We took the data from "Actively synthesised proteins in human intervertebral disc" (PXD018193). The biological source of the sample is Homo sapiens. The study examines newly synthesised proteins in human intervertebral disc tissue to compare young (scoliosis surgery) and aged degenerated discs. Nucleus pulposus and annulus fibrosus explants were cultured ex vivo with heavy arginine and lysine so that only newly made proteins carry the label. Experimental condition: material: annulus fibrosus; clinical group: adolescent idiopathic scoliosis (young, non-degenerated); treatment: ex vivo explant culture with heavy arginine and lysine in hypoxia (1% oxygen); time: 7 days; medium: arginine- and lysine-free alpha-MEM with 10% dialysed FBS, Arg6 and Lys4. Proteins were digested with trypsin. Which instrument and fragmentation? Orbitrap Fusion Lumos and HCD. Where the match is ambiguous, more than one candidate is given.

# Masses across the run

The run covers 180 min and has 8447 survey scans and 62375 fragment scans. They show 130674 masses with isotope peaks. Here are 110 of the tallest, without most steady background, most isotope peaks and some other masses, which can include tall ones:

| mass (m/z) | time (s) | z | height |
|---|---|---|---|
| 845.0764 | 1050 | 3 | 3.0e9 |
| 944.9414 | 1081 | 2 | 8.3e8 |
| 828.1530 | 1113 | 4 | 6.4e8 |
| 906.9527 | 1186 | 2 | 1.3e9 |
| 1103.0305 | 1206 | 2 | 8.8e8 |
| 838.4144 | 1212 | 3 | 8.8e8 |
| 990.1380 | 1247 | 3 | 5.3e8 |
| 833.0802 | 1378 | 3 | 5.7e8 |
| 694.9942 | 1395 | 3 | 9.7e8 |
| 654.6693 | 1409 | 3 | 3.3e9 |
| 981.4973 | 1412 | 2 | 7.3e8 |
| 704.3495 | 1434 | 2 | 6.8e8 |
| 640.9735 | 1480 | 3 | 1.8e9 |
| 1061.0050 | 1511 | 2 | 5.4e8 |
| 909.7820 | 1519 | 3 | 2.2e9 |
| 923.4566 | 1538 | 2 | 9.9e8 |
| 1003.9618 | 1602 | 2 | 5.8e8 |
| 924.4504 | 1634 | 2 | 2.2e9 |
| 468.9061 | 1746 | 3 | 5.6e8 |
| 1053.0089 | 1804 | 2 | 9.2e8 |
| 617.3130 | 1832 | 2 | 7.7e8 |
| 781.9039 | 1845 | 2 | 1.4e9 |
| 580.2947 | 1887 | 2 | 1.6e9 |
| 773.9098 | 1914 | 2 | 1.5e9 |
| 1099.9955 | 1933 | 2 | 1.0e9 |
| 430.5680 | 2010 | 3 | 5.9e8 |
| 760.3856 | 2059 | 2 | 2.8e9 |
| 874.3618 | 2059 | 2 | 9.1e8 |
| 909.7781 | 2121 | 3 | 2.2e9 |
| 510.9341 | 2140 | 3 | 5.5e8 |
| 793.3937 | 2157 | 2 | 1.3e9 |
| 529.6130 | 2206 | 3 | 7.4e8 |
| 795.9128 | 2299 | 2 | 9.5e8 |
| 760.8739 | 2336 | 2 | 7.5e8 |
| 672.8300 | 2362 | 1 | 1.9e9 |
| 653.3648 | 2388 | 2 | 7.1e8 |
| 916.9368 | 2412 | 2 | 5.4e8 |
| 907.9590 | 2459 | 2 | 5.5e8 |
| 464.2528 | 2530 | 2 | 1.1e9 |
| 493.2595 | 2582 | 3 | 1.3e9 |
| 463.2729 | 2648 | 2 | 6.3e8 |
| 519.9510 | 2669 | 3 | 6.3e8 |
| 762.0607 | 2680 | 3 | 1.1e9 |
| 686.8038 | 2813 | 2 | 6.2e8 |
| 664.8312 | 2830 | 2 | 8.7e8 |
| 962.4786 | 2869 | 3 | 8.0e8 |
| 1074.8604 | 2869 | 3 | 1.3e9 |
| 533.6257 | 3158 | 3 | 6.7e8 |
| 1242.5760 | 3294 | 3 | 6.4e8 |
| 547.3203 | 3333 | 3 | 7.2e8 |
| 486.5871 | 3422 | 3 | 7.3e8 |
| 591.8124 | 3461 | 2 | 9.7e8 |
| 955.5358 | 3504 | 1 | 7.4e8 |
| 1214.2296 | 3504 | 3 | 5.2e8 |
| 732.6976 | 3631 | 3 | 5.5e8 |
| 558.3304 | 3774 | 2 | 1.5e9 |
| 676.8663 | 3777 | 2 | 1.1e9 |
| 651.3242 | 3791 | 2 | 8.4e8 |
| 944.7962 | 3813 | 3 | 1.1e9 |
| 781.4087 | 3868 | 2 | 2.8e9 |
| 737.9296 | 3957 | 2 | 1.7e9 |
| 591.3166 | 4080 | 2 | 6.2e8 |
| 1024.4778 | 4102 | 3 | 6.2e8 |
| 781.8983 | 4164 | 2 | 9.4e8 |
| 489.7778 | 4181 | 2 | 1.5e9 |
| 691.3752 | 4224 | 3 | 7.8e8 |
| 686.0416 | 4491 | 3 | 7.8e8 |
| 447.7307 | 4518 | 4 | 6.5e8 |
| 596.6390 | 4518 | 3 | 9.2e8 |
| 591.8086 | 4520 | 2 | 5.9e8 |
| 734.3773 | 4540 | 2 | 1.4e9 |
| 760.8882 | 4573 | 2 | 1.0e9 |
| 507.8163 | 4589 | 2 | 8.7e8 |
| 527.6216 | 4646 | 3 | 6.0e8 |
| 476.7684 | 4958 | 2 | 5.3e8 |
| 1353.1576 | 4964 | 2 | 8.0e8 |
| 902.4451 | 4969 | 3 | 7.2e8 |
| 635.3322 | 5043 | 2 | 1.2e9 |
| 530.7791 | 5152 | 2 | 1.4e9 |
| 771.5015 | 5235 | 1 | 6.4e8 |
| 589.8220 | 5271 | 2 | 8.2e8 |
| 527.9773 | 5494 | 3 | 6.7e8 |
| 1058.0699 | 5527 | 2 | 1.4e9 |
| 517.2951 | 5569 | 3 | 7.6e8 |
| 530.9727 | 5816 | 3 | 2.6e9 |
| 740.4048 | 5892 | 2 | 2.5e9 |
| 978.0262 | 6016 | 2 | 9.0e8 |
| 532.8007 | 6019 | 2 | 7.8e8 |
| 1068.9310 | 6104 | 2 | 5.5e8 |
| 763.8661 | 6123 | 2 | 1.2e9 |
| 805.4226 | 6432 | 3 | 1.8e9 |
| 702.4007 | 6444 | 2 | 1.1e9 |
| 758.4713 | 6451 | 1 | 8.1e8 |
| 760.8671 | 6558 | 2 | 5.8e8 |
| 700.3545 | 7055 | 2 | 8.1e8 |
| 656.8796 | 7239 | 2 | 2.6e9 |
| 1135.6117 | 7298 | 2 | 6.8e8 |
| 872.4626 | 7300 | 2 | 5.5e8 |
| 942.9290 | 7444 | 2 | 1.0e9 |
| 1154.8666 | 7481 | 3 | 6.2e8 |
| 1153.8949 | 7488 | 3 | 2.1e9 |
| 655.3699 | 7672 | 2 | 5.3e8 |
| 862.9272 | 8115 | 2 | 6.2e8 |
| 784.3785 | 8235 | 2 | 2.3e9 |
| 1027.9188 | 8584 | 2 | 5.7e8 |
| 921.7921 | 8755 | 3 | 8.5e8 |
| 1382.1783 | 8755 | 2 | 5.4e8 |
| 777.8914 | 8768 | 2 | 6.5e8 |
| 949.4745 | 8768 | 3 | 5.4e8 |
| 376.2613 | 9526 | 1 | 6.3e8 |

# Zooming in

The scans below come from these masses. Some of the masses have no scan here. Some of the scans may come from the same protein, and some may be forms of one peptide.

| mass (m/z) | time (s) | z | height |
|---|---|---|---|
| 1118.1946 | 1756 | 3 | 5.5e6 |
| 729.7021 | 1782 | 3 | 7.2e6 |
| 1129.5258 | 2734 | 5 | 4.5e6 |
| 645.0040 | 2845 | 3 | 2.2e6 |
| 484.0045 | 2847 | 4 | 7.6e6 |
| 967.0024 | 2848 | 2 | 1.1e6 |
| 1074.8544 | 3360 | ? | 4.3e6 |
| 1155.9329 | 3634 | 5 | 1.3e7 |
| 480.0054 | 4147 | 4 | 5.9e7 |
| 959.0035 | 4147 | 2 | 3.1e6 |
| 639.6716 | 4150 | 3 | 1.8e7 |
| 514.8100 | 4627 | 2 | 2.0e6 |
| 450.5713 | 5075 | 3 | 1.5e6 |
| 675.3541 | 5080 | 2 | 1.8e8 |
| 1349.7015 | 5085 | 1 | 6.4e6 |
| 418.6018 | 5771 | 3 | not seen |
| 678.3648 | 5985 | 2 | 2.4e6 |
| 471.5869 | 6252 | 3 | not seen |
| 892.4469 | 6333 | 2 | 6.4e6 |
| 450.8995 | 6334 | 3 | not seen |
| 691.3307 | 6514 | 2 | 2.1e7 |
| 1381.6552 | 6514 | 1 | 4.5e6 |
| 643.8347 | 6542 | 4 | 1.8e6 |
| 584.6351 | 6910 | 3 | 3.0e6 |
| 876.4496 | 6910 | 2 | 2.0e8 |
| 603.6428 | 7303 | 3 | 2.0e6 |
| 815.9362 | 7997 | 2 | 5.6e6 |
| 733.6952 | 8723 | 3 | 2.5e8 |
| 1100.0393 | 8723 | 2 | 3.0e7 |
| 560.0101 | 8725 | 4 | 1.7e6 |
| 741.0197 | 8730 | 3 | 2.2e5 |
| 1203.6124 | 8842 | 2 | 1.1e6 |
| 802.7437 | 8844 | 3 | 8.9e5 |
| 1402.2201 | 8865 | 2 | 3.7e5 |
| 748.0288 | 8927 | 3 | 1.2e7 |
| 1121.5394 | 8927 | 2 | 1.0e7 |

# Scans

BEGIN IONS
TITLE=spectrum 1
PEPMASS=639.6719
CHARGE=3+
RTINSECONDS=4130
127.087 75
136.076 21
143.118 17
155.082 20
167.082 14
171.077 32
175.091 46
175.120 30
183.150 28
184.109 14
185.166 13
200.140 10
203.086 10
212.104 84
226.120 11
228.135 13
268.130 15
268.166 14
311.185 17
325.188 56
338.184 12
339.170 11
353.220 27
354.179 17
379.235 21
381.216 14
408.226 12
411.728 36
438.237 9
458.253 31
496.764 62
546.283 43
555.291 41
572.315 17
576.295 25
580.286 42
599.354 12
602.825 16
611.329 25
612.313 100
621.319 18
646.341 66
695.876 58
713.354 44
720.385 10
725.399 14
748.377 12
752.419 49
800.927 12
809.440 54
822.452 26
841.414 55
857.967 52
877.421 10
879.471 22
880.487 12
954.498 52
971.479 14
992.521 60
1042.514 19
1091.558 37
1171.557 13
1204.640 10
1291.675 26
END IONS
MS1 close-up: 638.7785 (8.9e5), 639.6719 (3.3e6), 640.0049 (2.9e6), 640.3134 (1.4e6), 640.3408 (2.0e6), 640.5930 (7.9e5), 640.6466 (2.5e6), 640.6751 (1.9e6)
Labelled peaks: {"y1 +R": 175.12, "y4 +C(+57.02)QI": 576.30, "y6 +QH": 841.41, "y7 +L": 954.50, "y8 +H": 1091.56, "y8++": 546.28, "y10 +SL": 1291.68, "y10++": 646.34, "y11++ +V": 695.88, "y12++ +L": 752.42, "y13++ +N": 809.44, "y14++ +P": 857.97, "y14+++": 572.32, "b2 +AM": 203.09, "y13-NH3++": 800.93, "a2": 175.09, "internal PNL": 325.19, "internal SLH": 338.18}
Assignment: AMPNLVSLHLQHC(+57.02)QIR, 99%

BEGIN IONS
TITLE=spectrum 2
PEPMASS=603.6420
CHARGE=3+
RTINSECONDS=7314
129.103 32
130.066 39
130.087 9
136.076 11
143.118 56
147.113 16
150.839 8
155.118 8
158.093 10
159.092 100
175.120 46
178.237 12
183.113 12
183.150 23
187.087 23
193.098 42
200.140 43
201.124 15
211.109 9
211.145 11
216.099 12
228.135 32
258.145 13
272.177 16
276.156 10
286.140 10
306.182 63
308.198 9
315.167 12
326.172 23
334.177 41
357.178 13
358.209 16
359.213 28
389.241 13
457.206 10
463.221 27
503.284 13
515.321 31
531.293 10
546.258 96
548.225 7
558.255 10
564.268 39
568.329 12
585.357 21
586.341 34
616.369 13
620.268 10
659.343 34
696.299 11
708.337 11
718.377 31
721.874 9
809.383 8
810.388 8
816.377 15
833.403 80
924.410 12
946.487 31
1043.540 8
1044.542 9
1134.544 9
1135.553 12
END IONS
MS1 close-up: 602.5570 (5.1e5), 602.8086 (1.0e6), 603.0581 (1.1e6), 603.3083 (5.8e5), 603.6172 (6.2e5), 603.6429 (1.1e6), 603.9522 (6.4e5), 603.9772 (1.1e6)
Labelled peaks: {"y1 +K": 147.11, "y2 +E": 276.16, "y3 +L": 389.24, "y4 +N": 503.28, "y6 +NT": 718.38, "y7 +D": 833.40, "y8 +L": 946.49, "b2 +(+57.02)-YL": 334.18, "b3 +E": 463.22, "b4 +T": 564.27, "y1-H2O": 129.10, "y1-NH3": 130.09, "y2-H2O": 258.15, "y7-NH3": 816.38, "b4-H2O": 546.26, "b5-H2O": 659.34, "a1": 193.10, "a2": 306.18, "internal NL-CO": 200.14, "internal NT": 216.10, "internal NL": 228.14, "internal NLE": 357.18, "Y immonium": 136.08, "W immonium": 159.09}
Assignment: (+57.02)-YLETLWLDNTNLEK, 75%

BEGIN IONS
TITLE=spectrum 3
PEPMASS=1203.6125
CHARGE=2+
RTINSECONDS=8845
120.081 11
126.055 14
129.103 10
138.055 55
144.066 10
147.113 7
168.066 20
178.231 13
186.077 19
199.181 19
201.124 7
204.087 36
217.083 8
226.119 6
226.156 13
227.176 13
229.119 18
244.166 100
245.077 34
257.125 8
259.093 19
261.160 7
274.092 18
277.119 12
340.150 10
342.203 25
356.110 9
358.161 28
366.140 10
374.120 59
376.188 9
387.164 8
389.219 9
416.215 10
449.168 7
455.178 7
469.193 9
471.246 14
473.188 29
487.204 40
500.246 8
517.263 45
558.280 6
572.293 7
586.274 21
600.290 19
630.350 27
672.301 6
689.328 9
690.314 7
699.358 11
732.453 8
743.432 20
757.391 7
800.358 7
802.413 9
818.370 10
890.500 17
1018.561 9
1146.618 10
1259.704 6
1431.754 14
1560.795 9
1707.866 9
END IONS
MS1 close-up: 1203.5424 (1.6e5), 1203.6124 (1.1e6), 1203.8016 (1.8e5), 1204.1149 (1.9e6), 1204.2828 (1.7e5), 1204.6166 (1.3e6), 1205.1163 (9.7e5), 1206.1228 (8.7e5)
Labelled peaks: {"y1 +K": 147.11, "y2 +P": 244.17, "y4 +GD": 416.22, "y5 +T": 517.26, "y6 +I": 630.35, "y7 +L": 743.43, "y8 +F": 890.50, "y9 +Q": 1018.56, "y10 +Q": 1146.62, "y11 +I": 1259.70, "y13 +GD": 1431.75, "y14 +E": 1560.80, "y15 +F": 1707.87, "b2 +IL": 227.18, "b3 +D": 342.20, "b4 +E": 471.25, "b5 +E": 600.29, "b6 +V": 699.36, "y1-H2O": 129.10, "y2-H2O": 226.16, "a2": 199.18, "a5": 572.29, "internal LDE-H2O": 340.15, "internal DEE-H2O": 356.11, "internal LDE": 358.16, "internal DEE": 374.12, "internal EVF": 376.19, "internal QFL": 389.22, "internal FEGD": 449.17, "internal DEEV": 473.19, "internal LDEE": 487.20, "F immonium": 120.08}
Assignment: ILDEEVFEGDIQQFLITGDPK, 99%

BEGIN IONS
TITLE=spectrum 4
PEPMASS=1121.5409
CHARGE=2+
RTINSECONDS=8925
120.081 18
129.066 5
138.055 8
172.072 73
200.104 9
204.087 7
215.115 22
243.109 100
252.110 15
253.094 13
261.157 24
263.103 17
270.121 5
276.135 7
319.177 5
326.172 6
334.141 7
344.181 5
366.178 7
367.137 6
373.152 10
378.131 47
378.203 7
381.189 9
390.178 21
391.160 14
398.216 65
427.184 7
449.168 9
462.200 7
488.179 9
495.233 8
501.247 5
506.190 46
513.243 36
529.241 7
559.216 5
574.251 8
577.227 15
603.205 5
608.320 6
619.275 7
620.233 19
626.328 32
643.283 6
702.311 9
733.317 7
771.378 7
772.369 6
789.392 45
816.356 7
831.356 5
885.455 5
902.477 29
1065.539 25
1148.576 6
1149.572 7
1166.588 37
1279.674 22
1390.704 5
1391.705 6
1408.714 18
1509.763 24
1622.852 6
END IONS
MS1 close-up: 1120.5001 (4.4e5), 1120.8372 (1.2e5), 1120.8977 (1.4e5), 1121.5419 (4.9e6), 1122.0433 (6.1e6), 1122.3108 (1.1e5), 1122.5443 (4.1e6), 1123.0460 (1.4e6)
Labelled peaks: {"y2 +NK": 261.16, "y3 +H": 398.22, "y4 +D": 513.24, "y5 +L": 626.33, "y6 +Y": 789.39, "y7 +L": 902.48, "y8 +Y": 1065.54, "y9 +T": 1166.59, "y10 +L": 1279.67, "y11 +E": 1408.71, "y12 +T": 1509.76, "y13 +L": 1622.85, "b2 +(+43.01)-AG": 172.07, "b3 +A": 243.11, "b4 +F": 390.18, "b6 +DD": 620.23, "b7 +L": 733.32, "y3-NH3": 381.19, "y4-H2O": 495.23, "y5-H2O": 608.32, "y6-H2O": 771.38, "y6-NH3": 772.37, "y7-NH3": 885.46, "y9-H2O": 1148.58, "y11-H2O": 1390.70, "b8-H2O": 816.36, "a3": 215.12, "internal GA": 129.07, "internal HN": 252.11, "internal DH": 253.09, "internal FD": 263.10, "internal GAF": 276.14, "internal LTE-H2O": 326.17, "internal AFD": 334.14, "internal LTE": 344.18, "internal LDH": 366.18, "internal DHN": 367.14, "internal FDD": 378.13, "internal LTY": 378.20, "internal GAFD": 391.16, "internal AFDD": 449.17, "internal YLDH": 529.24, "F immonium": 120.08, "y9-H2O isotope": 1149.57, "y11-H2O isotope": 1391.71}
Assignment: (+43.01)-AGAFDDLTELTYLYLDHNK, 85%

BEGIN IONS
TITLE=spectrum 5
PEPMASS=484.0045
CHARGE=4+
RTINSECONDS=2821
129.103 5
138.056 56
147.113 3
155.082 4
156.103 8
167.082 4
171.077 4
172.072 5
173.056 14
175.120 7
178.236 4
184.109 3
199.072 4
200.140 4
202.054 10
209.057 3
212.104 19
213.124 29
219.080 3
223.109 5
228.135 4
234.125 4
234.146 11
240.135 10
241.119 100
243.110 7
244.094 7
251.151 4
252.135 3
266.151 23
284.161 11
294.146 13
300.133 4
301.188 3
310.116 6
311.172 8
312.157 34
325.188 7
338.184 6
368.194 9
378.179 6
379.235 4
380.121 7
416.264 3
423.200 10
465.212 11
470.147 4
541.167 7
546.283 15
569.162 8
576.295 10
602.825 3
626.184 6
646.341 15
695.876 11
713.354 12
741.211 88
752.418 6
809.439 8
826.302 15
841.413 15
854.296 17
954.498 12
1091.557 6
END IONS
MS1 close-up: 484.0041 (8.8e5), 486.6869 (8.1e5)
Against scan 1, this peptide measures about 16.00 Da heavier. Recurring here: that scan's y6, y7, y8, y8++, y10++, y11++, y12++ and y13++. Moved by the same mass: scan 1's b2 to 219.08.
Labelled peaks: {"y1 +R": 175.12, "y3 +QI": 416.26, "y4 +C(+57.02)": 576.30, "y5 +H": 713.35, "y6 +Q": 841.41, "y7 +L": 954.50, "y8 +H": 1091.56, "y8++": 546.28, "y9++ +L": 602.83, "y10++ +S": 646.34, "y11++ +V": 695.88, "y12++ +L": 752.42, "y13++ +N": 809.44, "b2 +AM(+15.99)": 219.08, "b2-CH4SO": 155.08, "b3-CH4SO": 252.14}
Assignment: AM(+15.99)PNLVSLHLQHC(+57.02)QIR, 99%

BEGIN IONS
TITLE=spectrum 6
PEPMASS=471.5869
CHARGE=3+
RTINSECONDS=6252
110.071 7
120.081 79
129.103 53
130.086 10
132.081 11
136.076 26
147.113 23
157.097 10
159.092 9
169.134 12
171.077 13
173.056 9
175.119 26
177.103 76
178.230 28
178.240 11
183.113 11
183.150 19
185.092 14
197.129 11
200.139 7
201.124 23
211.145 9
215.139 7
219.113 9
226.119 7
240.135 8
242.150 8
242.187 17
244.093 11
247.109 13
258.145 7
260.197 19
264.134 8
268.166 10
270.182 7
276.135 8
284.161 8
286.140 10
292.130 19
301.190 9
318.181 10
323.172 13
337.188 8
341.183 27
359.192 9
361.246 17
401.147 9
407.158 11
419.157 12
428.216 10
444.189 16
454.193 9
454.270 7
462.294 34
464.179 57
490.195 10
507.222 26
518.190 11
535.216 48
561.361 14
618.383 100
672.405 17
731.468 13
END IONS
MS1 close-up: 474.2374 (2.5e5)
Labelled peaks: {"y1 +K": 147.11, "y2 +L": 260.20, "y3 +T": 361.25, "y4 +T": 462.29, "y5 +V": 561.36, "y6 +G": 618.38, "y7 +L": 731.47, "b2 +(+57.02)-FS": 292.13, "b3 +D": 407.16, "b4 +G": 464.18, "b5 +A": 535.22, "y1-H2O": 129.10, "y1-NH3": 130.09, "y2-H2O": 242.19, "a1": 177.10, "a2": 264.13, "a5": 507.22, "internal GV": 157.10, "internal DG": 173.06, "internal VT-H2O": 183.11, "internal TL-H2O": 197.13, "internal VT": 201.12, "internal TL": 215.14, "internal AF": 219.11, "internal GVT-H2O": 240.14, "internal DGA": 244.09, "internal GVT": 258.15, "internal LGV": 270.18, "internal GAF": 276.14, "internal FLG": 318.18, "internal GVTT": 359.19, "F immonium": 120.08}
Assignment: (+57.02)-FSDGAFLGVTTLK, 75%

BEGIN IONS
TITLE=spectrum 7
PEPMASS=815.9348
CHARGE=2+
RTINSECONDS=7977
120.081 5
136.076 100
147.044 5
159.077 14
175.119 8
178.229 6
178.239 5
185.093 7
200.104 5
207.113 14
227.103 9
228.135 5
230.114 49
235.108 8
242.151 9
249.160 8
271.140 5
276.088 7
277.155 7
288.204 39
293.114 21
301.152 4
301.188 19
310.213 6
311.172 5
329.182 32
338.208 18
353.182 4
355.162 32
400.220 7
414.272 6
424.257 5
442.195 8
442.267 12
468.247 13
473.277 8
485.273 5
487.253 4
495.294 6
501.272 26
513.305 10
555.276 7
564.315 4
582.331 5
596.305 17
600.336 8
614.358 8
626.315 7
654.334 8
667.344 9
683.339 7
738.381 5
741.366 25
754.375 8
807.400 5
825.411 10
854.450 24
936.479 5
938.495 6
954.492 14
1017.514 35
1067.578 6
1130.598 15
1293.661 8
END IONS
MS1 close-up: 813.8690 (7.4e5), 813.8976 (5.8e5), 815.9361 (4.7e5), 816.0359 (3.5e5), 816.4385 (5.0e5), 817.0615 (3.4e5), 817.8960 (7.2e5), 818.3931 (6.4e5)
Labelled peaks: {"y1 +R": 175.12, "y2 +I": 288.20, "y5 +HND": 654.33, "y6 +S": 741.37, "y7 +L": 854.45, "y8 +Y": 1017.51, "y9 +L": 1130.60, "y10 +Y": 1293.66, "b3 +(-17.03)-QLI": 338.21, "b4 +Y": 501.27, "b5 +L": 614.36, "b2-H2O": 207.11, "a3": 310.21, "a4": 473.28, "internal IY-CO": 249.16, "internal IY": 277.16, "Y immonium": 136.08}
Assignment: (-17.03)-QLIYLYLSHNDIR, 99%

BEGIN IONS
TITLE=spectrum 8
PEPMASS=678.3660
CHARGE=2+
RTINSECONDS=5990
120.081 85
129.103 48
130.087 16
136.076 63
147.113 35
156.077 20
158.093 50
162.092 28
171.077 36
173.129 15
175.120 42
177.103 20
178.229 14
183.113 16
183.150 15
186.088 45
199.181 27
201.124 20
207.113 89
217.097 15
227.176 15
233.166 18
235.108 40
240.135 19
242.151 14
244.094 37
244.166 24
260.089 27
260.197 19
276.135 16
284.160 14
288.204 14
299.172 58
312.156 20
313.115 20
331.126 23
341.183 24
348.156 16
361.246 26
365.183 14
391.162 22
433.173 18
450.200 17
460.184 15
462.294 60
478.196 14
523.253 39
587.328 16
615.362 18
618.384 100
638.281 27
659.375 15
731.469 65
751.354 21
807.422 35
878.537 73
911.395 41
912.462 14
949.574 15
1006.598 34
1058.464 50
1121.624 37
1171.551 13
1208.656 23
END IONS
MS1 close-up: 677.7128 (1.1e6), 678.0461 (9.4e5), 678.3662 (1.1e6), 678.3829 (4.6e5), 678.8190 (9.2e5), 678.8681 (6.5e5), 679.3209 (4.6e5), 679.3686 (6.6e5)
Labelled peaks: {"y1 +K": 147.11, "y2 +L": 260.20, "y3 +T": 361.25, "y4 +T": 462.29, "y6 +GV": 618.38, "y7 +L": 731.47, "y8 +F": 878.54, "y9 +A": 949.57, "y10 +G": 1006.60, "y11 +D": 1121.62, "y12 +S": 1208.66, "b2 +FS": 235.11, "b5 +DGA": 478.20, "y1-H2O": 129.10, "y1-NH3": 130.09, "b2-H2O": 217.10, "b5-H2O": 460.18, "a2": 207.11, "a5": 450.20, "internal DGA": 244.09, "internal SDG": 260.09, "internal GAF": 276.14, "internal SDGA": 331.13, "internal DGAF": 391.16, "F immonium": 120.08}
Assignment: FSDGAFLGVTTLK, 99%

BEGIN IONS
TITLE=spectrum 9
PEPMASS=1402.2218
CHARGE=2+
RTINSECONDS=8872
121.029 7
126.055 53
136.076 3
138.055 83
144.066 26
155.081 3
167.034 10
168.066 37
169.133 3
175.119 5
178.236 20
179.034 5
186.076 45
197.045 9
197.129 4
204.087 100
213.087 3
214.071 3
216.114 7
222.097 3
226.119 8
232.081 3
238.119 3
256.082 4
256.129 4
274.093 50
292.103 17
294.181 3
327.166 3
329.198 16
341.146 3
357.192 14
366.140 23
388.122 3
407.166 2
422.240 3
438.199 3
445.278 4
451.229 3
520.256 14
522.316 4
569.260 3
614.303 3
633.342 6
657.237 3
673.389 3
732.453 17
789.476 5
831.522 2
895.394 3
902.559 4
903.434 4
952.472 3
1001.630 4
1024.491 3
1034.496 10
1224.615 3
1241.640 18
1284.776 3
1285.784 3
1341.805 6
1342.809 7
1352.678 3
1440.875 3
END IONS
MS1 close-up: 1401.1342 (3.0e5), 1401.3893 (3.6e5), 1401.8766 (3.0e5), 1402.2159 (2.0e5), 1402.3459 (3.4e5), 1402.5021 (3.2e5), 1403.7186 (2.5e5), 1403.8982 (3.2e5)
Labelled peaks: {"y4": 445.28, "y6 +VE": 673.39, "y12": 1241.64, "b2 +(+57.02)-WL": 357.19, "b3 +Y": 520.26, "b4 +L": 633.34, "b8": 1034.50, "y12-NH3": 1224.62, "y13-NH3": 1352.68, "a1": 216.11, "a2": 329.20, "Y immonium": 136.08}
Assignment: (+57.02)-WLYLSENALSSLQPGALDDVENLAK, 40%

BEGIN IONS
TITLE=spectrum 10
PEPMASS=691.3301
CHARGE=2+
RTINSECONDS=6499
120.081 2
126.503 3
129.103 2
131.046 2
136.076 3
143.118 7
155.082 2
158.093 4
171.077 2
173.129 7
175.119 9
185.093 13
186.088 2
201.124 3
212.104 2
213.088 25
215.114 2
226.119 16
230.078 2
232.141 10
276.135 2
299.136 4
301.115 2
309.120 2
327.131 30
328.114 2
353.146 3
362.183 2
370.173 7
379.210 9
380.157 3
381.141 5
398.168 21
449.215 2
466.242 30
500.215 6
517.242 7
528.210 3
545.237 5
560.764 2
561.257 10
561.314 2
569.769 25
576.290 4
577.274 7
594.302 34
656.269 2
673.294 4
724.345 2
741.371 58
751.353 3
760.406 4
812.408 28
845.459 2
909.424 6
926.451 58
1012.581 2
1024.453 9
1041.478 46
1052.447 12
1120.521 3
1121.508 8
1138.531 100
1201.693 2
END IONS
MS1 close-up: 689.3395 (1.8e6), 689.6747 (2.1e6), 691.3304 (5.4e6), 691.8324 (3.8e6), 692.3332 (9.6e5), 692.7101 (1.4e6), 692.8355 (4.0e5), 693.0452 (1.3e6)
Labelled peaks: {"y1 +R": 175.12, "y2 +G": 232.14, "y3 +F": 379.21, "y4 +S": 466.24, "y5 +Q": 594.30, "y6 +F": 741.37, "y7 +A": 812.41, "y8 +N": 926.45, "y9 +D": 1041.48, "y10 +P": 1138.53, "y10++": 569.77, "b1 +(+43.01)-S": 131.05, "y1-NH3": 158.09, "y2-NH3": 215.11, "y3-NH3": 362.18, "y4-NH3": 449.22, "y5-H2O": 576.29, "y5-NH3": 577.27, "y6-NH3": 724.35, "y8-NH3": 909.42, "y9-NH3": 1024.45, "y10-H2O": 1120.52, "y10-NH3": 1121.51, "y10-H2O++": 560.76, "y10-NH3++": 561.26, "b2-H2O": 226.12, "internal PD-CO": 185.09, "internal NA": 186.09, "internal PD": 213.09, "internal DN": 230.08, "internal FQ": 276.14, "internal DNA": 301.12, "internal PDN": 327.13, "internal PDNA": 398.17, "internal PDNAF": 545.24, "internal PDNAFQ": 673.29, "F immonium": 120.08}
Assignment: (+43.01)-SIPDNAFQSFGR, 90%

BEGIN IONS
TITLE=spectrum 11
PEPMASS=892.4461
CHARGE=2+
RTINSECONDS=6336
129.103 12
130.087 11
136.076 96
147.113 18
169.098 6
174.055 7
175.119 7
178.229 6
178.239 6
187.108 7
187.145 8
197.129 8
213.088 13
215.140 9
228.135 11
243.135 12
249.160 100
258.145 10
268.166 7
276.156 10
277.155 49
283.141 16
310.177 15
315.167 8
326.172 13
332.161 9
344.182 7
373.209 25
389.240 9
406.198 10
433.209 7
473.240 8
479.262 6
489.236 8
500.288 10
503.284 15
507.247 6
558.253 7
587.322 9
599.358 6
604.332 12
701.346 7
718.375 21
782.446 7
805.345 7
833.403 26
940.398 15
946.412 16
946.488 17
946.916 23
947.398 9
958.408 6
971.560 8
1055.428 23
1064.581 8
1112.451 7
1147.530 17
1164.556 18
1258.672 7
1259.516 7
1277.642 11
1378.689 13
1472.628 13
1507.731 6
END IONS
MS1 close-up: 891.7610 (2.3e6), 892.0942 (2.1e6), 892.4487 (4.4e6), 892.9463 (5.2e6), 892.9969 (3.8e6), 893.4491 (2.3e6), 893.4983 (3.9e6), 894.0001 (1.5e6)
Labelled peaks: {"y1 +K": 147.11, "y2 +E": 276.16, "y3 +L": 389.24, "y4 +N": 503.28, "y5 +T": 604.33, "y6 +N": 718.38, "y7 +D": 833.40, "y8 +L": 946.49, "y9 +W(+31.99)": 1164.56, "y10 +L": 1277.64, "y11 +T": 1378.69, "y12 +E": 1507.73, "b2 +YL": 277.16, "b3 +E": 406.20, "b4 +T": 507.25, "y1-H2O": 129.10, "y1-NH3": 130.09, "y2-H2O": 258.15, "y6-NH3": 701.35, "y9-NH3": 1147.53, "b4-H2O": 489.24, "a2": 249.16, "internal TL-CO": 187.15, "internal TL-H2O": 197.13, "internal TL": 215.14, "internal NL": 228.14, "internal LE": 243.14, "internal LET-H2O": 326.17, "internal LW(+31.99)": 332.16, "internal LET": 344.18, "internal TLW(+31.99)": 433.21, "Y immonium": 136.08}
Assignment: YLETLW(+31.99)LDNTNLEK, 90%

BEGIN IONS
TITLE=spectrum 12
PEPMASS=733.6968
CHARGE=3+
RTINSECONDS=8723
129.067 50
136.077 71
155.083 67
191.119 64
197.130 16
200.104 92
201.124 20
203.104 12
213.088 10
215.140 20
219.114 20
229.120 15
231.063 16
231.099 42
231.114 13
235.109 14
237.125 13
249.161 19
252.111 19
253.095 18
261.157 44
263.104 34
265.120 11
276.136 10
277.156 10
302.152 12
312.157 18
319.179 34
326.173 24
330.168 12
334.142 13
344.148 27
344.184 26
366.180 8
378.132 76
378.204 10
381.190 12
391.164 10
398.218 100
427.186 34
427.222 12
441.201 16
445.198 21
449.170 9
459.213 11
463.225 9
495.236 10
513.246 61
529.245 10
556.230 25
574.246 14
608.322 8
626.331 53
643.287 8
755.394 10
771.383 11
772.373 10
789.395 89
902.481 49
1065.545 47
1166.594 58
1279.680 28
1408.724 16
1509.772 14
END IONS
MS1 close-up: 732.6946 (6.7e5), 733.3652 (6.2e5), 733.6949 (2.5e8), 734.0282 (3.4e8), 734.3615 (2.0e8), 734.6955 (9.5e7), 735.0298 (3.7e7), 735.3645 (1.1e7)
Against scan 4, the neutral mass is about 43.00 Da lighter. Shared peaks include scan 4's y5, y6, y7, y8, y9, y10, y11 and y12. Shifted by that mass: scan 4's b3 to 200.10.
Labelled peaks: {"y2 +NK": 261.16, "y3 +H": 398.22, "y4 +D": 513.25, "y5 +L": 626.33, "y6 +Y": 789.40, "y7 +L": 902.48, "y8 +Y": 1065.55, "y9 +T": 1166.59, "y10 +L": 1279.68, "y11 +E": 1408.72, "y12 +T": 1509.77, "y12++": 755.39, "b2 +AG": 129.07, "b3 +A": 200.10, "y3-NH3": 381.19, "y4-H2O": 495.24, "y5-H2O": 608.32, "y6-H2O": 771.38, "y6-NH3": 772.37, "internal AF-CO": 191.12, "internal LT-H2O": 197.13, "internal DL-CO": 201.12, "internal TE-CO": 203.10, "internal TE-H2O": 213.09, "internal LT": 215.14, "internal AF": 219.11, "internal DL": 229.12, "internal DD": 231.06, "internal TE": 231.10, "internal FD-CO": 235.11, "internal TY-CO": 237.13, "internal YL-CO": 249.16, "internal HN": 252.11, "internal DH": 253.10, "internal FD": 263.10, "internal TY": 265.12, "internal GAF": 276.14, "internal YL": 277.16, "internal DLT-H2O": 312.16, "internal LTE-H2O": 326.17, "internal DLT": 330.17, "internal AFD": 334.14, "internal DDL": 344.15, "internal LTE": 344.18, "internal LDH": 366.18, "internal FDD": 378.13, "internal LTY": 378.20, "internal GAFD": 391.16, "internal DDLT": 445.20, "internal AFDD": 449.17, "internal DLTE": 459.21, "internal YLDH": 529.25, "Y immonium": 136.08}
Assignment: AGAFDDLTELTYLYLDHNK, 99%

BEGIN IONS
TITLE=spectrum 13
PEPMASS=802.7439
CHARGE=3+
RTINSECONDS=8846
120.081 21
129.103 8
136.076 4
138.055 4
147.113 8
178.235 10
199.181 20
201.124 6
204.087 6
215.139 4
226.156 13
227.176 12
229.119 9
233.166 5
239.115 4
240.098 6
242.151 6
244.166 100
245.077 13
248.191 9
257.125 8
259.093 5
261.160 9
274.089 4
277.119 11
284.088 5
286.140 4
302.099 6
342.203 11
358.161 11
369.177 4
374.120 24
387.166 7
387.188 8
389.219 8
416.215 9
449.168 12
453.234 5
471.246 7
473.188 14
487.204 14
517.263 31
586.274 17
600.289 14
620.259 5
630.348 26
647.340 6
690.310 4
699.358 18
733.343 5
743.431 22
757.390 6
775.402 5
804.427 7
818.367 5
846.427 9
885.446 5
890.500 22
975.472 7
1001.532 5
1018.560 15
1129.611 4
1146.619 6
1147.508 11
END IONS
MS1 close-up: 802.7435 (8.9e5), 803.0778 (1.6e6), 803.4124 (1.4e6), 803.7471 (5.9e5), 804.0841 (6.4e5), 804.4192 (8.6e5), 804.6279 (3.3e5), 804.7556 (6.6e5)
Same neutral mass as scan 3, in a different charge state and at about the same time. The peaks in common include that scan's y2, y4, y5, y6, y7, y8, y9 and y10.
Labelled peaks: {"y1 +K": 147.11, "y2 +P": 244.17, "y4 +GD": 416.22, "y5 +T": 517.26, "y6 +I": 630.35, "y7 +L": 743.43, "y8 +F": 890.50, "y9 +Q": 1018.56, "y10 +Q": 1146.62, "b2 +IL": 227.18, "b3 +D": 342.20, "b4 +E": 471.25, "b5 +E": 600.29, "b6 +V": 699.36, "b7 +F": 846.43, "b8 +E": 975.47, "b10 +GD": 1147.51, "y1-H2O": 129.10, "y2-H2O": 226.16, "y9-NH3": 1001.53, "b4-H2O": 453.23, "a2": 199.18, "internal LD-CO": 201.12, "internal IT": 215.14, "internal LD": 229.12, "internal FL-CO": 233.17, "internal IQ": 242.15, "internal DE": 245.08, "internal QQ": 257.13, "internal EE": 259.09, "internal FL": 261.16, "internal FE": 277.12, "internal EGD-H2O": 284.09, "internal GDI": 286.14, "internal EGD": 302.10, "internal LDE": 358.16, "internal DEE": 374.12, "internal ITGD": 387.19, "internal QFL": 389.22, "internal FEGD": 449.17, "internal DEEV": 473.19, "internal LDEE": 487.20, "F immonium": 120.08}
Assignment: ILDEEVFEGDIQQFLITGDPK, 99%

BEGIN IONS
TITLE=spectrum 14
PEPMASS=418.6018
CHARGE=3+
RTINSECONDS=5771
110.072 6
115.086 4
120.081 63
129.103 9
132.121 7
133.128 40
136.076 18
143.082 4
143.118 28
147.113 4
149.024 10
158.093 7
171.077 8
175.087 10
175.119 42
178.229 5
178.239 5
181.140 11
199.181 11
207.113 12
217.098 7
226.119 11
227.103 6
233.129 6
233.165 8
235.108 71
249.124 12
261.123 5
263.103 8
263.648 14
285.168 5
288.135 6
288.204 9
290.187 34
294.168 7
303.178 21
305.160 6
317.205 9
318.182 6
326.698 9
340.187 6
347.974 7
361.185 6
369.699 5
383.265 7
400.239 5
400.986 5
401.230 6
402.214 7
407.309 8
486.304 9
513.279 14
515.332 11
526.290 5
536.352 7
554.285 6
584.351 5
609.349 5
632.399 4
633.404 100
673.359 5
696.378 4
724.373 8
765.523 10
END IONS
Labelled peaks: {"y1 +R(+6.02)": 181.14, "y3 +LL": 407.31, "y4 +E": 536.35, "y5 +P": 633.40, "y5++": 317.21, "y6 +K(+4.03)": 765.52, "y6++": 383.27, "b2 +DF": 263.10, "a2": 235.11, "internal PEL": 340.19, "F immonium": 120.08}
Assignment: DFLLK(+4.03)PELLR(+6.02), 99%

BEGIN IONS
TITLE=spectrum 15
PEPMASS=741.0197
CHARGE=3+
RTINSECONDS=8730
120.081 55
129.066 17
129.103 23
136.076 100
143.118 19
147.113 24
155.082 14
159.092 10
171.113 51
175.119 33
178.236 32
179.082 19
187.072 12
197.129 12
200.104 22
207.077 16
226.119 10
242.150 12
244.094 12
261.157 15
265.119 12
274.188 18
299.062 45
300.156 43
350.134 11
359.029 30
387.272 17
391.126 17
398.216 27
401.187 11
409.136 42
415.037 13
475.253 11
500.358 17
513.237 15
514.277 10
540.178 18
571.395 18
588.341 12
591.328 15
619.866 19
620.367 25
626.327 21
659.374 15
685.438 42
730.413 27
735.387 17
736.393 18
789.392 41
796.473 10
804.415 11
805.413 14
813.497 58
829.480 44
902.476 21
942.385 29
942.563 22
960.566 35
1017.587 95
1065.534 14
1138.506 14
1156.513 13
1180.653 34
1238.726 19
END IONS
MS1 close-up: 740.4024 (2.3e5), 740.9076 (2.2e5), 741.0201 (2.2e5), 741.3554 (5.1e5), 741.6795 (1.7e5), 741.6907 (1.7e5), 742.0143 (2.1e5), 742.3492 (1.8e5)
Against scan 12, this peptide measures about 21.97 Da heavier. Shared peaks include scan 12's b3, y2, y3, y4, y5, y6, y7 and y8.
Labelled peaks: {"y1 +K": 147.11, "y2 +N": 261.16, "y3 +H": 398.22, "y4 +D": 513.24, "y5 +L": 626.33, "y6 +Y": 789.39, "y7 +L": 902.48, "y8 +Y": 1065.53, "b2 +AG": 129.07, "b3 +A": 200.10, "b9": 942.39, "b11 +LT": 1156.51, "y1-H2O": 129.10, "b11-H2O": 1138.51, "F immonium": 120.08, "Y immonium": 136.08}
Assignment: AGAFDDLTELTYLYLDHNK and a sodium ion in place of a proton (+21.982 Da), position not fixed by the fragments, 90%

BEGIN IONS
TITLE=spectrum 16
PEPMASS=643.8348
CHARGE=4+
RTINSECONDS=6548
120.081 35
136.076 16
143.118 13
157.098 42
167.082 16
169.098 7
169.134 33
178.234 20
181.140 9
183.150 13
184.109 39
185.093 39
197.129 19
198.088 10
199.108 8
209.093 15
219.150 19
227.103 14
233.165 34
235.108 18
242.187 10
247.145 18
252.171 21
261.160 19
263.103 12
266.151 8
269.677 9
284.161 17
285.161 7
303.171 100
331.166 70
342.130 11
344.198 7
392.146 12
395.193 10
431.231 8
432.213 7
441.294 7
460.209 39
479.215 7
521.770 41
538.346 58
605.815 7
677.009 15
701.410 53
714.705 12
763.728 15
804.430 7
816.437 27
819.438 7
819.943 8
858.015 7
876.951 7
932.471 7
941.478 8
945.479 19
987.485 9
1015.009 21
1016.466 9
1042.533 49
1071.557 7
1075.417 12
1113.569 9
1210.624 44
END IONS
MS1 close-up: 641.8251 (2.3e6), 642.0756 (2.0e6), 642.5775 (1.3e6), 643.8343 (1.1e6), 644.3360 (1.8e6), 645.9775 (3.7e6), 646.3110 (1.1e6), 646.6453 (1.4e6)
Labelled peaks: {"y1 +R(+6.02)": 181.14, "y3 +LF": 441.29, "y4 +P": 538.35, "y4++": 269.68, "y5 +Y": 701.41, "y6 +D": 816.44, "y7 +E": 945.48, "y8 +P": 1042.53, "y8++": 521.77, "y9 +A": 1113.57, "y10 +P": 1210.62, "y10++": 605.82, "y14++": 819.44, "y15++ +D": 876.95, "y16++ +E": 941.48, "y17++ +F": 1015.01, "y17+++": 677.01, "y18++ +L": 1071.56, "y18+++": 714.71, "y19+++ +F": 763.73, "b2 +SP": 185.09, "b3 +V": 284.16, "b4 +F": 431.23, "y4-NH3++": 261.16, "y16-H2O++": 932.47, "b2-H2O": 167.08, "b3-H2O": 266.15, "a2": 157.10, "internal PA": 169.10, "internal PV-CO": 169.13, "internal PV": 197.13, "internal PE-CO": 199.11, "internal PE-H2O": 209.09, "internal VF-CO": 219.15, "internal PE": 227.10, "internal VF": 247.15, "internal PED": 342.13, "internal PVF": 344.20, "internal FED": 392.15, "internal PAPE": 395.19, "F immonium": 120.08, "Y immonium": 136.08, "y14++ isotope": 819.94}
Assignment: SPVFLFEDHTGK(+4.03)PAPEDYPLFR(+6.02), 99%

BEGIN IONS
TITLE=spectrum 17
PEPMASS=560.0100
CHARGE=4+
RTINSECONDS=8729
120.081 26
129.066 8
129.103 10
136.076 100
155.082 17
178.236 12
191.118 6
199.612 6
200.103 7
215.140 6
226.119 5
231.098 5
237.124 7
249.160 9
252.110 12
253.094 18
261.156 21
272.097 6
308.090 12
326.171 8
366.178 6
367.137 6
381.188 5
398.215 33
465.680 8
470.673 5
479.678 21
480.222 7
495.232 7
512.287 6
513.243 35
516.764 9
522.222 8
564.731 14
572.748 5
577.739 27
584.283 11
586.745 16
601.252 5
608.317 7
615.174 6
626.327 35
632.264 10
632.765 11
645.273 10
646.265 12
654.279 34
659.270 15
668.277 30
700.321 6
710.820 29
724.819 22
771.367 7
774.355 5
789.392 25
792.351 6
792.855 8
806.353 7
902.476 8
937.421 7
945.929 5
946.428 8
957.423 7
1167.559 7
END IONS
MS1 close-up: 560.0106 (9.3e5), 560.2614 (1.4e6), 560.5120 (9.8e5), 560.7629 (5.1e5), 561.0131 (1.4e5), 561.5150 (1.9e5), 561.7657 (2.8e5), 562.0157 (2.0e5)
Against scan 12, this peptide measures about 37.94 Da heavier. The peaks in common include scan 12's b2, b3, y2, y3, y4, y5, y6 and y7.
Labelled peaks: {"y2 +NK": 261.16, "y3 +H": 398.22, "y3++": 199.61, "y4 +D": 513.24, "y5 +L": 626.33, "y6 +Y": 789.39, "y7 +L": 902.48, "y15++": 945.93, "b2 +AG": 129.07, "b3 +A": 200.10, "b6 +FDD(+37.95)": 615.17, "y1-H2O": 129.10, "y3-NH3": 381.19, "y4-H2O": 495.23, "y5-H2O": 608.32, "y15-NH3++": 937.42, "internal LT": 215.14, "internal TE": 231.10, "internal HN": 252.11, "internal DH": 253.09, "internal LDH": 366.18, "internal DHN": 367.14, "internal LDHN": 480.22, "F immonium": 120.08, "Y immonium": 136.08, "y15++ isotope": 946.43}
Assignment: AGAFDDLTELTYLYLDHNK, carrying a calcium ion in place of two protons (+37.947 Da) at an undetermined site, 90%

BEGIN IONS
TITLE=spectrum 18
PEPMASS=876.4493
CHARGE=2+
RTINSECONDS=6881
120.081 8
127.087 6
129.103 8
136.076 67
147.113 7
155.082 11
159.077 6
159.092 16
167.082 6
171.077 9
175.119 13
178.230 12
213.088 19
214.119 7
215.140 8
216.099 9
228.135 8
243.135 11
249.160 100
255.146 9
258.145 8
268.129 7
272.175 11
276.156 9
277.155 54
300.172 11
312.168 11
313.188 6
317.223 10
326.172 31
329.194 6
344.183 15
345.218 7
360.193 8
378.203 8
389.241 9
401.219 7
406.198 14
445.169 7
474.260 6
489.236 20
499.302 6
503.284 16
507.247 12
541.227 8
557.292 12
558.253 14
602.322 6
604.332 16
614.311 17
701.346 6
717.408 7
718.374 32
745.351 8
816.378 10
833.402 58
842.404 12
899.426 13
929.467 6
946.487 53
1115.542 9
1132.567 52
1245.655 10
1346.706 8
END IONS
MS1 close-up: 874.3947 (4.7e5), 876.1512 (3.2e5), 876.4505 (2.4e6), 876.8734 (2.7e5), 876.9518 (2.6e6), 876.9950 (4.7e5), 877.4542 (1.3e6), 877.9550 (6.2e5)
Against scan 11, the neutral mass is about 31.99 Da lighter. Shared peaks include that scan's y1, y2, y3, y4, y5, y6, y7 and y8. Moved by the same mass: scan 11's y9 to 1132.57, y10 to 1245.66, y11 to 1346.71.
Labelled peaks: {"y1 +K": 147.11, "y2 +E": 276.16, "y3 +L": 389.24, "y4 +N": 503.28, "y5 +T": 604.33, "y6 +N": 718.37, "y7 +D": 833.40, "y8 +L": 946.49, "y9 +W": 1132.57, "y10 +L": 1245.66, "y11 +T": 1346.71, "b2 +YL": 277.16, "b3 +E": 406.20, "b4 +T": 507.25, "y1-H2O": 129.10, "y2-H2O": 258.15, "y6-NH3": 701.35, "y7-NH3": 816.38, "y8-NH3": 929.47, "y9-NH3": 1115.54, "b4-H2O": 489.24, "b5-H2O": 602.32, "a2": 249.16, "a3": 378.20, "internal TL": 215.14, "internal NT": 216.10, "internal NL": 228.14, "internal LE": 243.14, "internal LW-CO": 272.18, "internal LW": 300.17, "internal LET-H2O": 326.17, "internal LET": 344.18, "internal TLW": 401.22, "internal DNTN": 445.17, "Y immonium": 136.08, "W immonium": 159.09}
Assignment: YLETLWLDNTNLEK, 99%

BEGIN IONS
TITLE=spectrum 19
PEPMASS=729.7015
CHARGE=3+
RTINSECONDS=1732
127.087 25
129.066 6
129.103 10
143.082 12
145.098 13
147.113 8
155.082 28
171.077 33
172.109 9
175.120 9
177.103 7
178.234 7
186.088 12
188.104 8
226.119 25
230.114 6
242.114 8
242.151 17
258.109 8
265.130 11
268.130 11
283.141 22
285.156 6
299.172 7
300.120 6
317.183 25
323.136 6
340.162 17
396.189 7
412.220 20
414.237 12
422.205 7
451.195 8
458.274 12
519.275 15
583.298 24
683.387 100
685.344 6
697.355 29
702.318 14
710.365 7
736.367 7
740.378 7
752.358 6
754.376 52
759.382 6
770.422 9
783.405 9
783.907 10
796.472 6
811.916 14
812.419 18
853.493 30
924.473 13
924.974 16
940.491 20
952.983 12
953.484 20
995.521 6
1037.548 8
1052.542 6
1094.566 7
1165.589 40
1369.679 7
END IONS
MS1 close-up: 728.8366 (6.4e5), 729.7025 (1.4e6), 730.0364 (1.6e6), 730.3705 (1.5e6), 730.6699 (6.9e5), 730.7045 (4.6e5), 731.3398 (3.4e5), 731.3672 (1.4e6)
Labelled peaks: {"y1 +K": 147.11, "y3 +P(+15.99)G": 317.18, "y4 +P": 414.24, "y7 +P(+15.99)P(+15.99)G": 697.36, "y8 +G": 754.38, "y10 +P(+15.99)K": 995.52, "y11 +G": 1052.54, "y12 +P(+15.99)": 1165.59, "y12++": 583.30, "y14 +GF": 1369.68, "y14++": 685.34, "y16++ +PV": 783.41, "y17++ +G": 811.92, "y19++ +PQ": 924.47, "y20++ +G": 952.98, "b2 +GP": 155.08, "b3 +Q": 283.14, "b4 +G": 340.16, "y1-H2O": 129.10, "y3-H2O": 299.17, "b3-H2O": 265.13, "b4-NH3": 323.14, "b8-NH3": 702.32, "a2": 127.09, "internal P(+15.99)G-CO": 143.08, "internal P(+15.99)G": 171.08, "internal QG": 186.09, "internal PQ": 226.12, "internal P(+15.99)K": 242.15, "internal P(+15.99)GP": 268.13, "internal P(+15.99)GP(+15.99)K": 412.22, "y16++ isotope": 783.91, "y17++ isotope": 812.42, "y19++ isotope": 924.97, "y20++ isotope": 953.48}
Assignment: GPQGPQGPVGFP(+15.99)GP(+15.99)KGP(+15.99)P(+15.99)GPP(+15.99)GK, 65% / GPQGPQGPVGFP(+15.99)GP(+15.99)KGPP(+15.99)GP(+15.99)P(+15.99)GK, 10%
The site of the modification is ambiguous.

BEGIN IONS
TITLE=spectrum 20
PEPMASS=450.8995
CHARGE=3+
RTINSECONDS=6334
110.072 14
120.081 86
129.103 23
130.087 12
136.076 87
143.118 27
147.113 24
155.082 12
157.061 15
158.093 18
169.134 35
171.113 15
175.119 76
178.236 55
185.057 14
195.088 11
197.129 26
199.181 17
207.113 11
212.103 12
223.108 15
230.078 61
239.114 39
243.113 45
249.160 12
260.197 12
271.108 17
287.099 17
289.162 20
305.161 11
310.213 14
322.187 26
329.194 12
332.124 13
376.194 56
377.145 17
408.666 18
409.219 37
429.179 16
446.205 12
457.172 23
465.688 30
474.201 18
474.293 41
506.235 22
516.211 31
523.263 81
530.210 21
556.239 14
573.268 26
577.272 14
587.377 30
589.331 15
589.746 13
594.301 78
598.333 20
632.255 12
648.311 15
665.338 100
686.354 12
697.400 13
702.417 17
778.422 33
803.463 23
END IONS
Labelled peaks: {"y1 +R": 175.12, "y2 +F": 322.19, "y3 +S": 409.22, "y4 +N": 523.26, "y5 +A": 594.30, "y6 +A": 665.34, "y7 +L": 778.42, "b2 +NN(+0.98)": 230.08, "b3 +F": 377.15, "b4 +P": 474.20, "b5 +V": 573.27, "b6 +L": 686.35, "y1-NH3": 158.09, "y2-NH3": 305.16, "y4-NH3": 506.24, "y5-NH3": 577.27, "y6-NH3": 648.31, "b4-NH3": 457.17, "b5-NH3": 556.24, "a4": 446.21, "internal PV-CO": 169.13, "internal PV": 197.13, "internal PVL": 310.21, "F immonium": 120.08}
Assignment: NN(+0.98)FPVLAANSFR, 75% / N(+0.98)NFPVLAANSFR, 25%
The site of the modification is ambiguous.

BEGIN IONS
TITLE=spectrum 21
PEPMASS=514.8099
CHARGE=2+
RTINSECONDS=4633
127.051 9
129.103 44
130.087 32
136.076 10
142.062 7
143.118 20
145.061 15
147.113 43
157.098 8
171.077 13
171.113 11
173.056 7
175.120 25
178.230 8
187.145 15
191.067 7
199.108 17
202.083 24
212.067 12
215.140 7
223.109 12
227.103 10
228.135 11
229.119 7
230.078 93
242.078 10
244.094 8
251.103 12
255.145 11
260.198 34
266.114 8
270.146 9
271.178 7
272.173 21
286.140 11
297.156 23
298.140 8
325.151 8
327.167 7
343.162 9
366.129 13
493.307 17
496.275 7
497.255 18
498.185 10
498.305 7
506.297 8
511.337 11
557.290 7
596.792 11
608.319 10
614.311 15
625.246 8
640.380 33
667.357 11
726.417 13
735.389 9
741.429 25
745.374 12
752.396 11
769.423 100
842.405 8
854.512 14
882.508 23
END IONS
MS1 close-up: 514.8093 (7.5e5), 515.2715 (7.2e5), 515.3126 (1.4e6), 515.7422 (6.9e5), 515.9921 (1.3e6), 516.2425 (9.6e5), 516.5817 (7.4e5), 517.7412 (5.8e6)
Labelled peaks: {"y1 +K": 147.11, "y2 +L": 260.20, "b1 +(+43.01)-L": 157.10, "b4 +RVV": 511.34, "b5 +E": 640.38, "b6 +E": 769.42, "b7 +L": 882.51, "y1-NH3": 130.09, "y7-H2O": 854.51, "b6-NH3": 752.40, "a1": 129.10, "a6": 741.43, "p-NH3++": 506.30}
Assignment: (+43.01)-LRVVEELK, 80%

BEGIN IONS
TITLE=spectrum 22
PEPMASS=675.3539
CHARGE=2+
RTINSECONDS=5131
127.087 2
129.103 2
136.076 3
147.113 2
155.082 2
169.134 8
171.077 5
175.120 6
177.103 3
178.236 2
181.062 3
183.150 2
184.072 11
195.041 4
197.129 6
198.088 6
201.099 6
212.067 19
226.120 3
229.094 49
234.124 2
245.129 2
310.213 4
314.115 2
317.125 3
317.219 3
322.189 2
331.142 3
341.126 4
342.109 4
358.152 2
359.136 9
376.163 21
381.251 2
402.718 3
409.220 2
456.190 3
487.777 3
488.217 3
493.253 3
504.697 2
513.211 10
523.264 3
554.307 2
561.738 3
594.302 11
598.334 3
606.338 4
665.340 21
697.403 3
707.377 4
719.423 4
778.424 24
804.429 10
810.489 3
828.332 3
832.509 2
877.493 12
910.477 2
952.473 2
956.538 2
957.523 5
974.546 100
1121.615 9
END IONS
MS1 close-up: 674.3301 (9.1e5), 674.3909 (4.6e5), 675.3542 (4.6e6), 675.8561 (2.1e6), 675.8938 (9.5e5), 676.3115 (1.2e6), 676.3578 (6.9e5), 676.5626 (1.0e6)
Labelled peaks: {"y1 +R": 175.12, "y2 +F": 322.19, "y3 +S": 409.22, "y4 +N": 523.26, "y5 +A": 594.30, "y6 +A": 665.34, "y7 +L": 778.42, "y8 +V": 877.49, "y9 +P": 974.55, "y9++": 487.78, "y10 +F": 1121.62, "b2 +NN": 229.09, "b3 +F": 376.16, "y9-H2O": 956.54, "y9-NH3": 957.52, "b2-NH3": 212.07, "b3-H2O": 358.15, "b3-NH3": 359.14, "b4-NH3": 456.19, "a2": 201.10, "internal PV-CO": 169.13, "internal PV": 197.13, "internal FP": 245.13, "internal PVL": 310.21, "internal PVLA": 381.25}
Assignment: NNFPVLAANSFR, 99%

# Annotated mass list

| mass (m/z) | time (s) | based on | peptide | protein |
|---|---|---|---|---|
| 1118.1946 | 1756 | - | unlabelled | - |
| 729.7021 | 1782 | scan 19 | GPQGPQGPVGFP(+15.99)GP(+15.99)KGP(+15.99)P(+15.99)GPP(+15.99)GK (uncertain) | COL11A1, if the peptide is right |
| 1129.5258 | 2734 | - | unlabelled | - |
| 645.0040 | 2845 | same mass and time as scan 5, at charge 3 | AM(+15.99)PNLVSLHLQHC(+57.02)QIR | CHAD |
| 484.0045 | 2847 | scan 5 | AM(+15.99)PNLVSLHLQHC(+57.02)QIR | CHAD |
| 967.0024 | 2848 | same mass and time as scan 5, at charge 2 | AM(+15.99)PNLVSLHLQHC(+57.02)QIR | CHAD |
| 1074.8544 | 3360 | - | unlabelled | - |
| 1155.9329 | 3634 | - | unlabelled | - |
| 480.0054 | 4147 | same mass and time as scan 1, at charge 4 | AMPNLVSLHLQHC(+57.02)QIR | CHAD |
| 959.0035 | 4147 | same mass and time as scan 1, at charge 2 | AMPNLVSLHLQHC(+57.02)QIR | CHAD |
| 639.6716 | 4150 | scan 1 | AMPNLVSLHLQHC(+57.02)QIR | CHAD |
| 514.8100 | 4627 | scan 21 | (+43.01)-LRVVEELK (uncertain) | CHAD, if the peptide is right |
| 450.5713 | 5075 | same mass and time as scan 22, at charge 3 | NNFPVLAANSFR | CHAD |
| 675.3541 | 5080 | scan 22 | NNFPVLAANSFR | CHAD |
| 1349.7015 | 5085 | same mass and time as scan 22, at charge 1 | NNFPVLAANSFR | CHAD |
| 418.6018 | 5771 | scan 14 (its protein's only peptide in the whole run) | DFLLK(+4.03)PELLR(+6.02) | DDX39A (or a close relative) (rests on one peptide) |
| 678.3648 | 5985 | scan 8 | FSDGAFLGVTTLK | CHAD |
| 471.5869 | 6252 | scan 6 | (+57.02)-FSDGAFLGVTTLK (uncertain) | CHAD, if the peptide is right |
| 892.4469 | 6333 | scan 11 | YLETLW(+31.99)LDNTNLEK | CHAD |
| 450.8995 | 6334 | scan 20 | NN(+0.98)FPVLAANSFR (site uncertain) | CHAD |
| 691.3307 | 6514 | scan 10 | (+43.01)-SIPDNAFQSFGR | CHAD |
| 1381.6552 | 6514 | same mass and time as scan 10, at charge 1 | (+43.01)-SIPDNAFQSFGR | CHAD |
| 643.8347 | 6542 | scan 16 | SPVFLFEDHTGK(+4.03)PAPEDYPLFR(+6.02) | COL11A1 |
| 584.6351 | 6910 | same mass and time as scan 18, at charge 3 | YLETLWLDNTNLEK | CHAD |
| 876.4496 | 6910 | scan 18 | YLETLWLDNTNLEK | CHAD |
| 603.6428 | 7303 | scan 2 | (+57.02)-YLETLWLDNTNLEK (uncertain) | CHAD, if the peptide is right |
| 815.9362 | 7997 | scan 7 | (-17.03)-QLIYLYLSHNDIR | CHAD |
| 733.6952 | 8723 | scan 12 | AGAFDDLTELTYLYLDHNK | CHAD |
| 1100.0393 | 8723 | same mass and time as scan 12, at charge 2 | AGAFDDLTELTYLYLDHNK | CHAD |
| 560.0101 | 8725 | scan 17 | AGAFDDLTELTYLYLDHNK with a calcium ion in place of two protons (+37.947 Da); the site is not settled | CHAD |
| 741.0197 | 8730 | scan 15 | AGAFDDLTELTYLYLDHNK, carrying a sodium ion in place of a proton (+21.982 Da) at an undetermined site | CHAD |
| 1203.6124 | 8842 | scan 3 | ILDEEVFEGDIQQFLITGDPK | COL11A1 |
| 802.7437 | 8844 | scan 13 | ILDEEVFEGDIQQFLITGDPK | COL11A1 |
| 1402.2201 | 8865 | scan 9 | (+57.02)-WLYLSENALSSLQPGALDDVENLAK (only a guess) | CHAD, if the peptide is right |
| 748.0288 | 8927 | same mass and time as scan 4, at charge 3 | (+43.01)-AGAFDDLTELTYLYLDHNK | CHAD |
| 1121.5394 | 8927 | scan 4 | (+43.01)-AGAFDDLTELTYLYLDHNK | CHAD |

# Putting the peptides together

- Scans 1, 4, 5, 7, 8, 10, 11, 12, 15, 17, 18, 20 and 22: 7 peptides of Chondroadherin (CHAD, O15335). These scans cover residues 61-88, 100-112, 116-134 and 233-271 of its 359 residues. Scans 2, 6, 9 and 21 may belong here too.
- Scans 3, 13 and 16: 2 peptides of Collagen alpha-1(XI) chain (COL11A1, P12107). These scans cover residues 134-155 and 210-230 of its 1806 residues. Scan 19 may belong here too.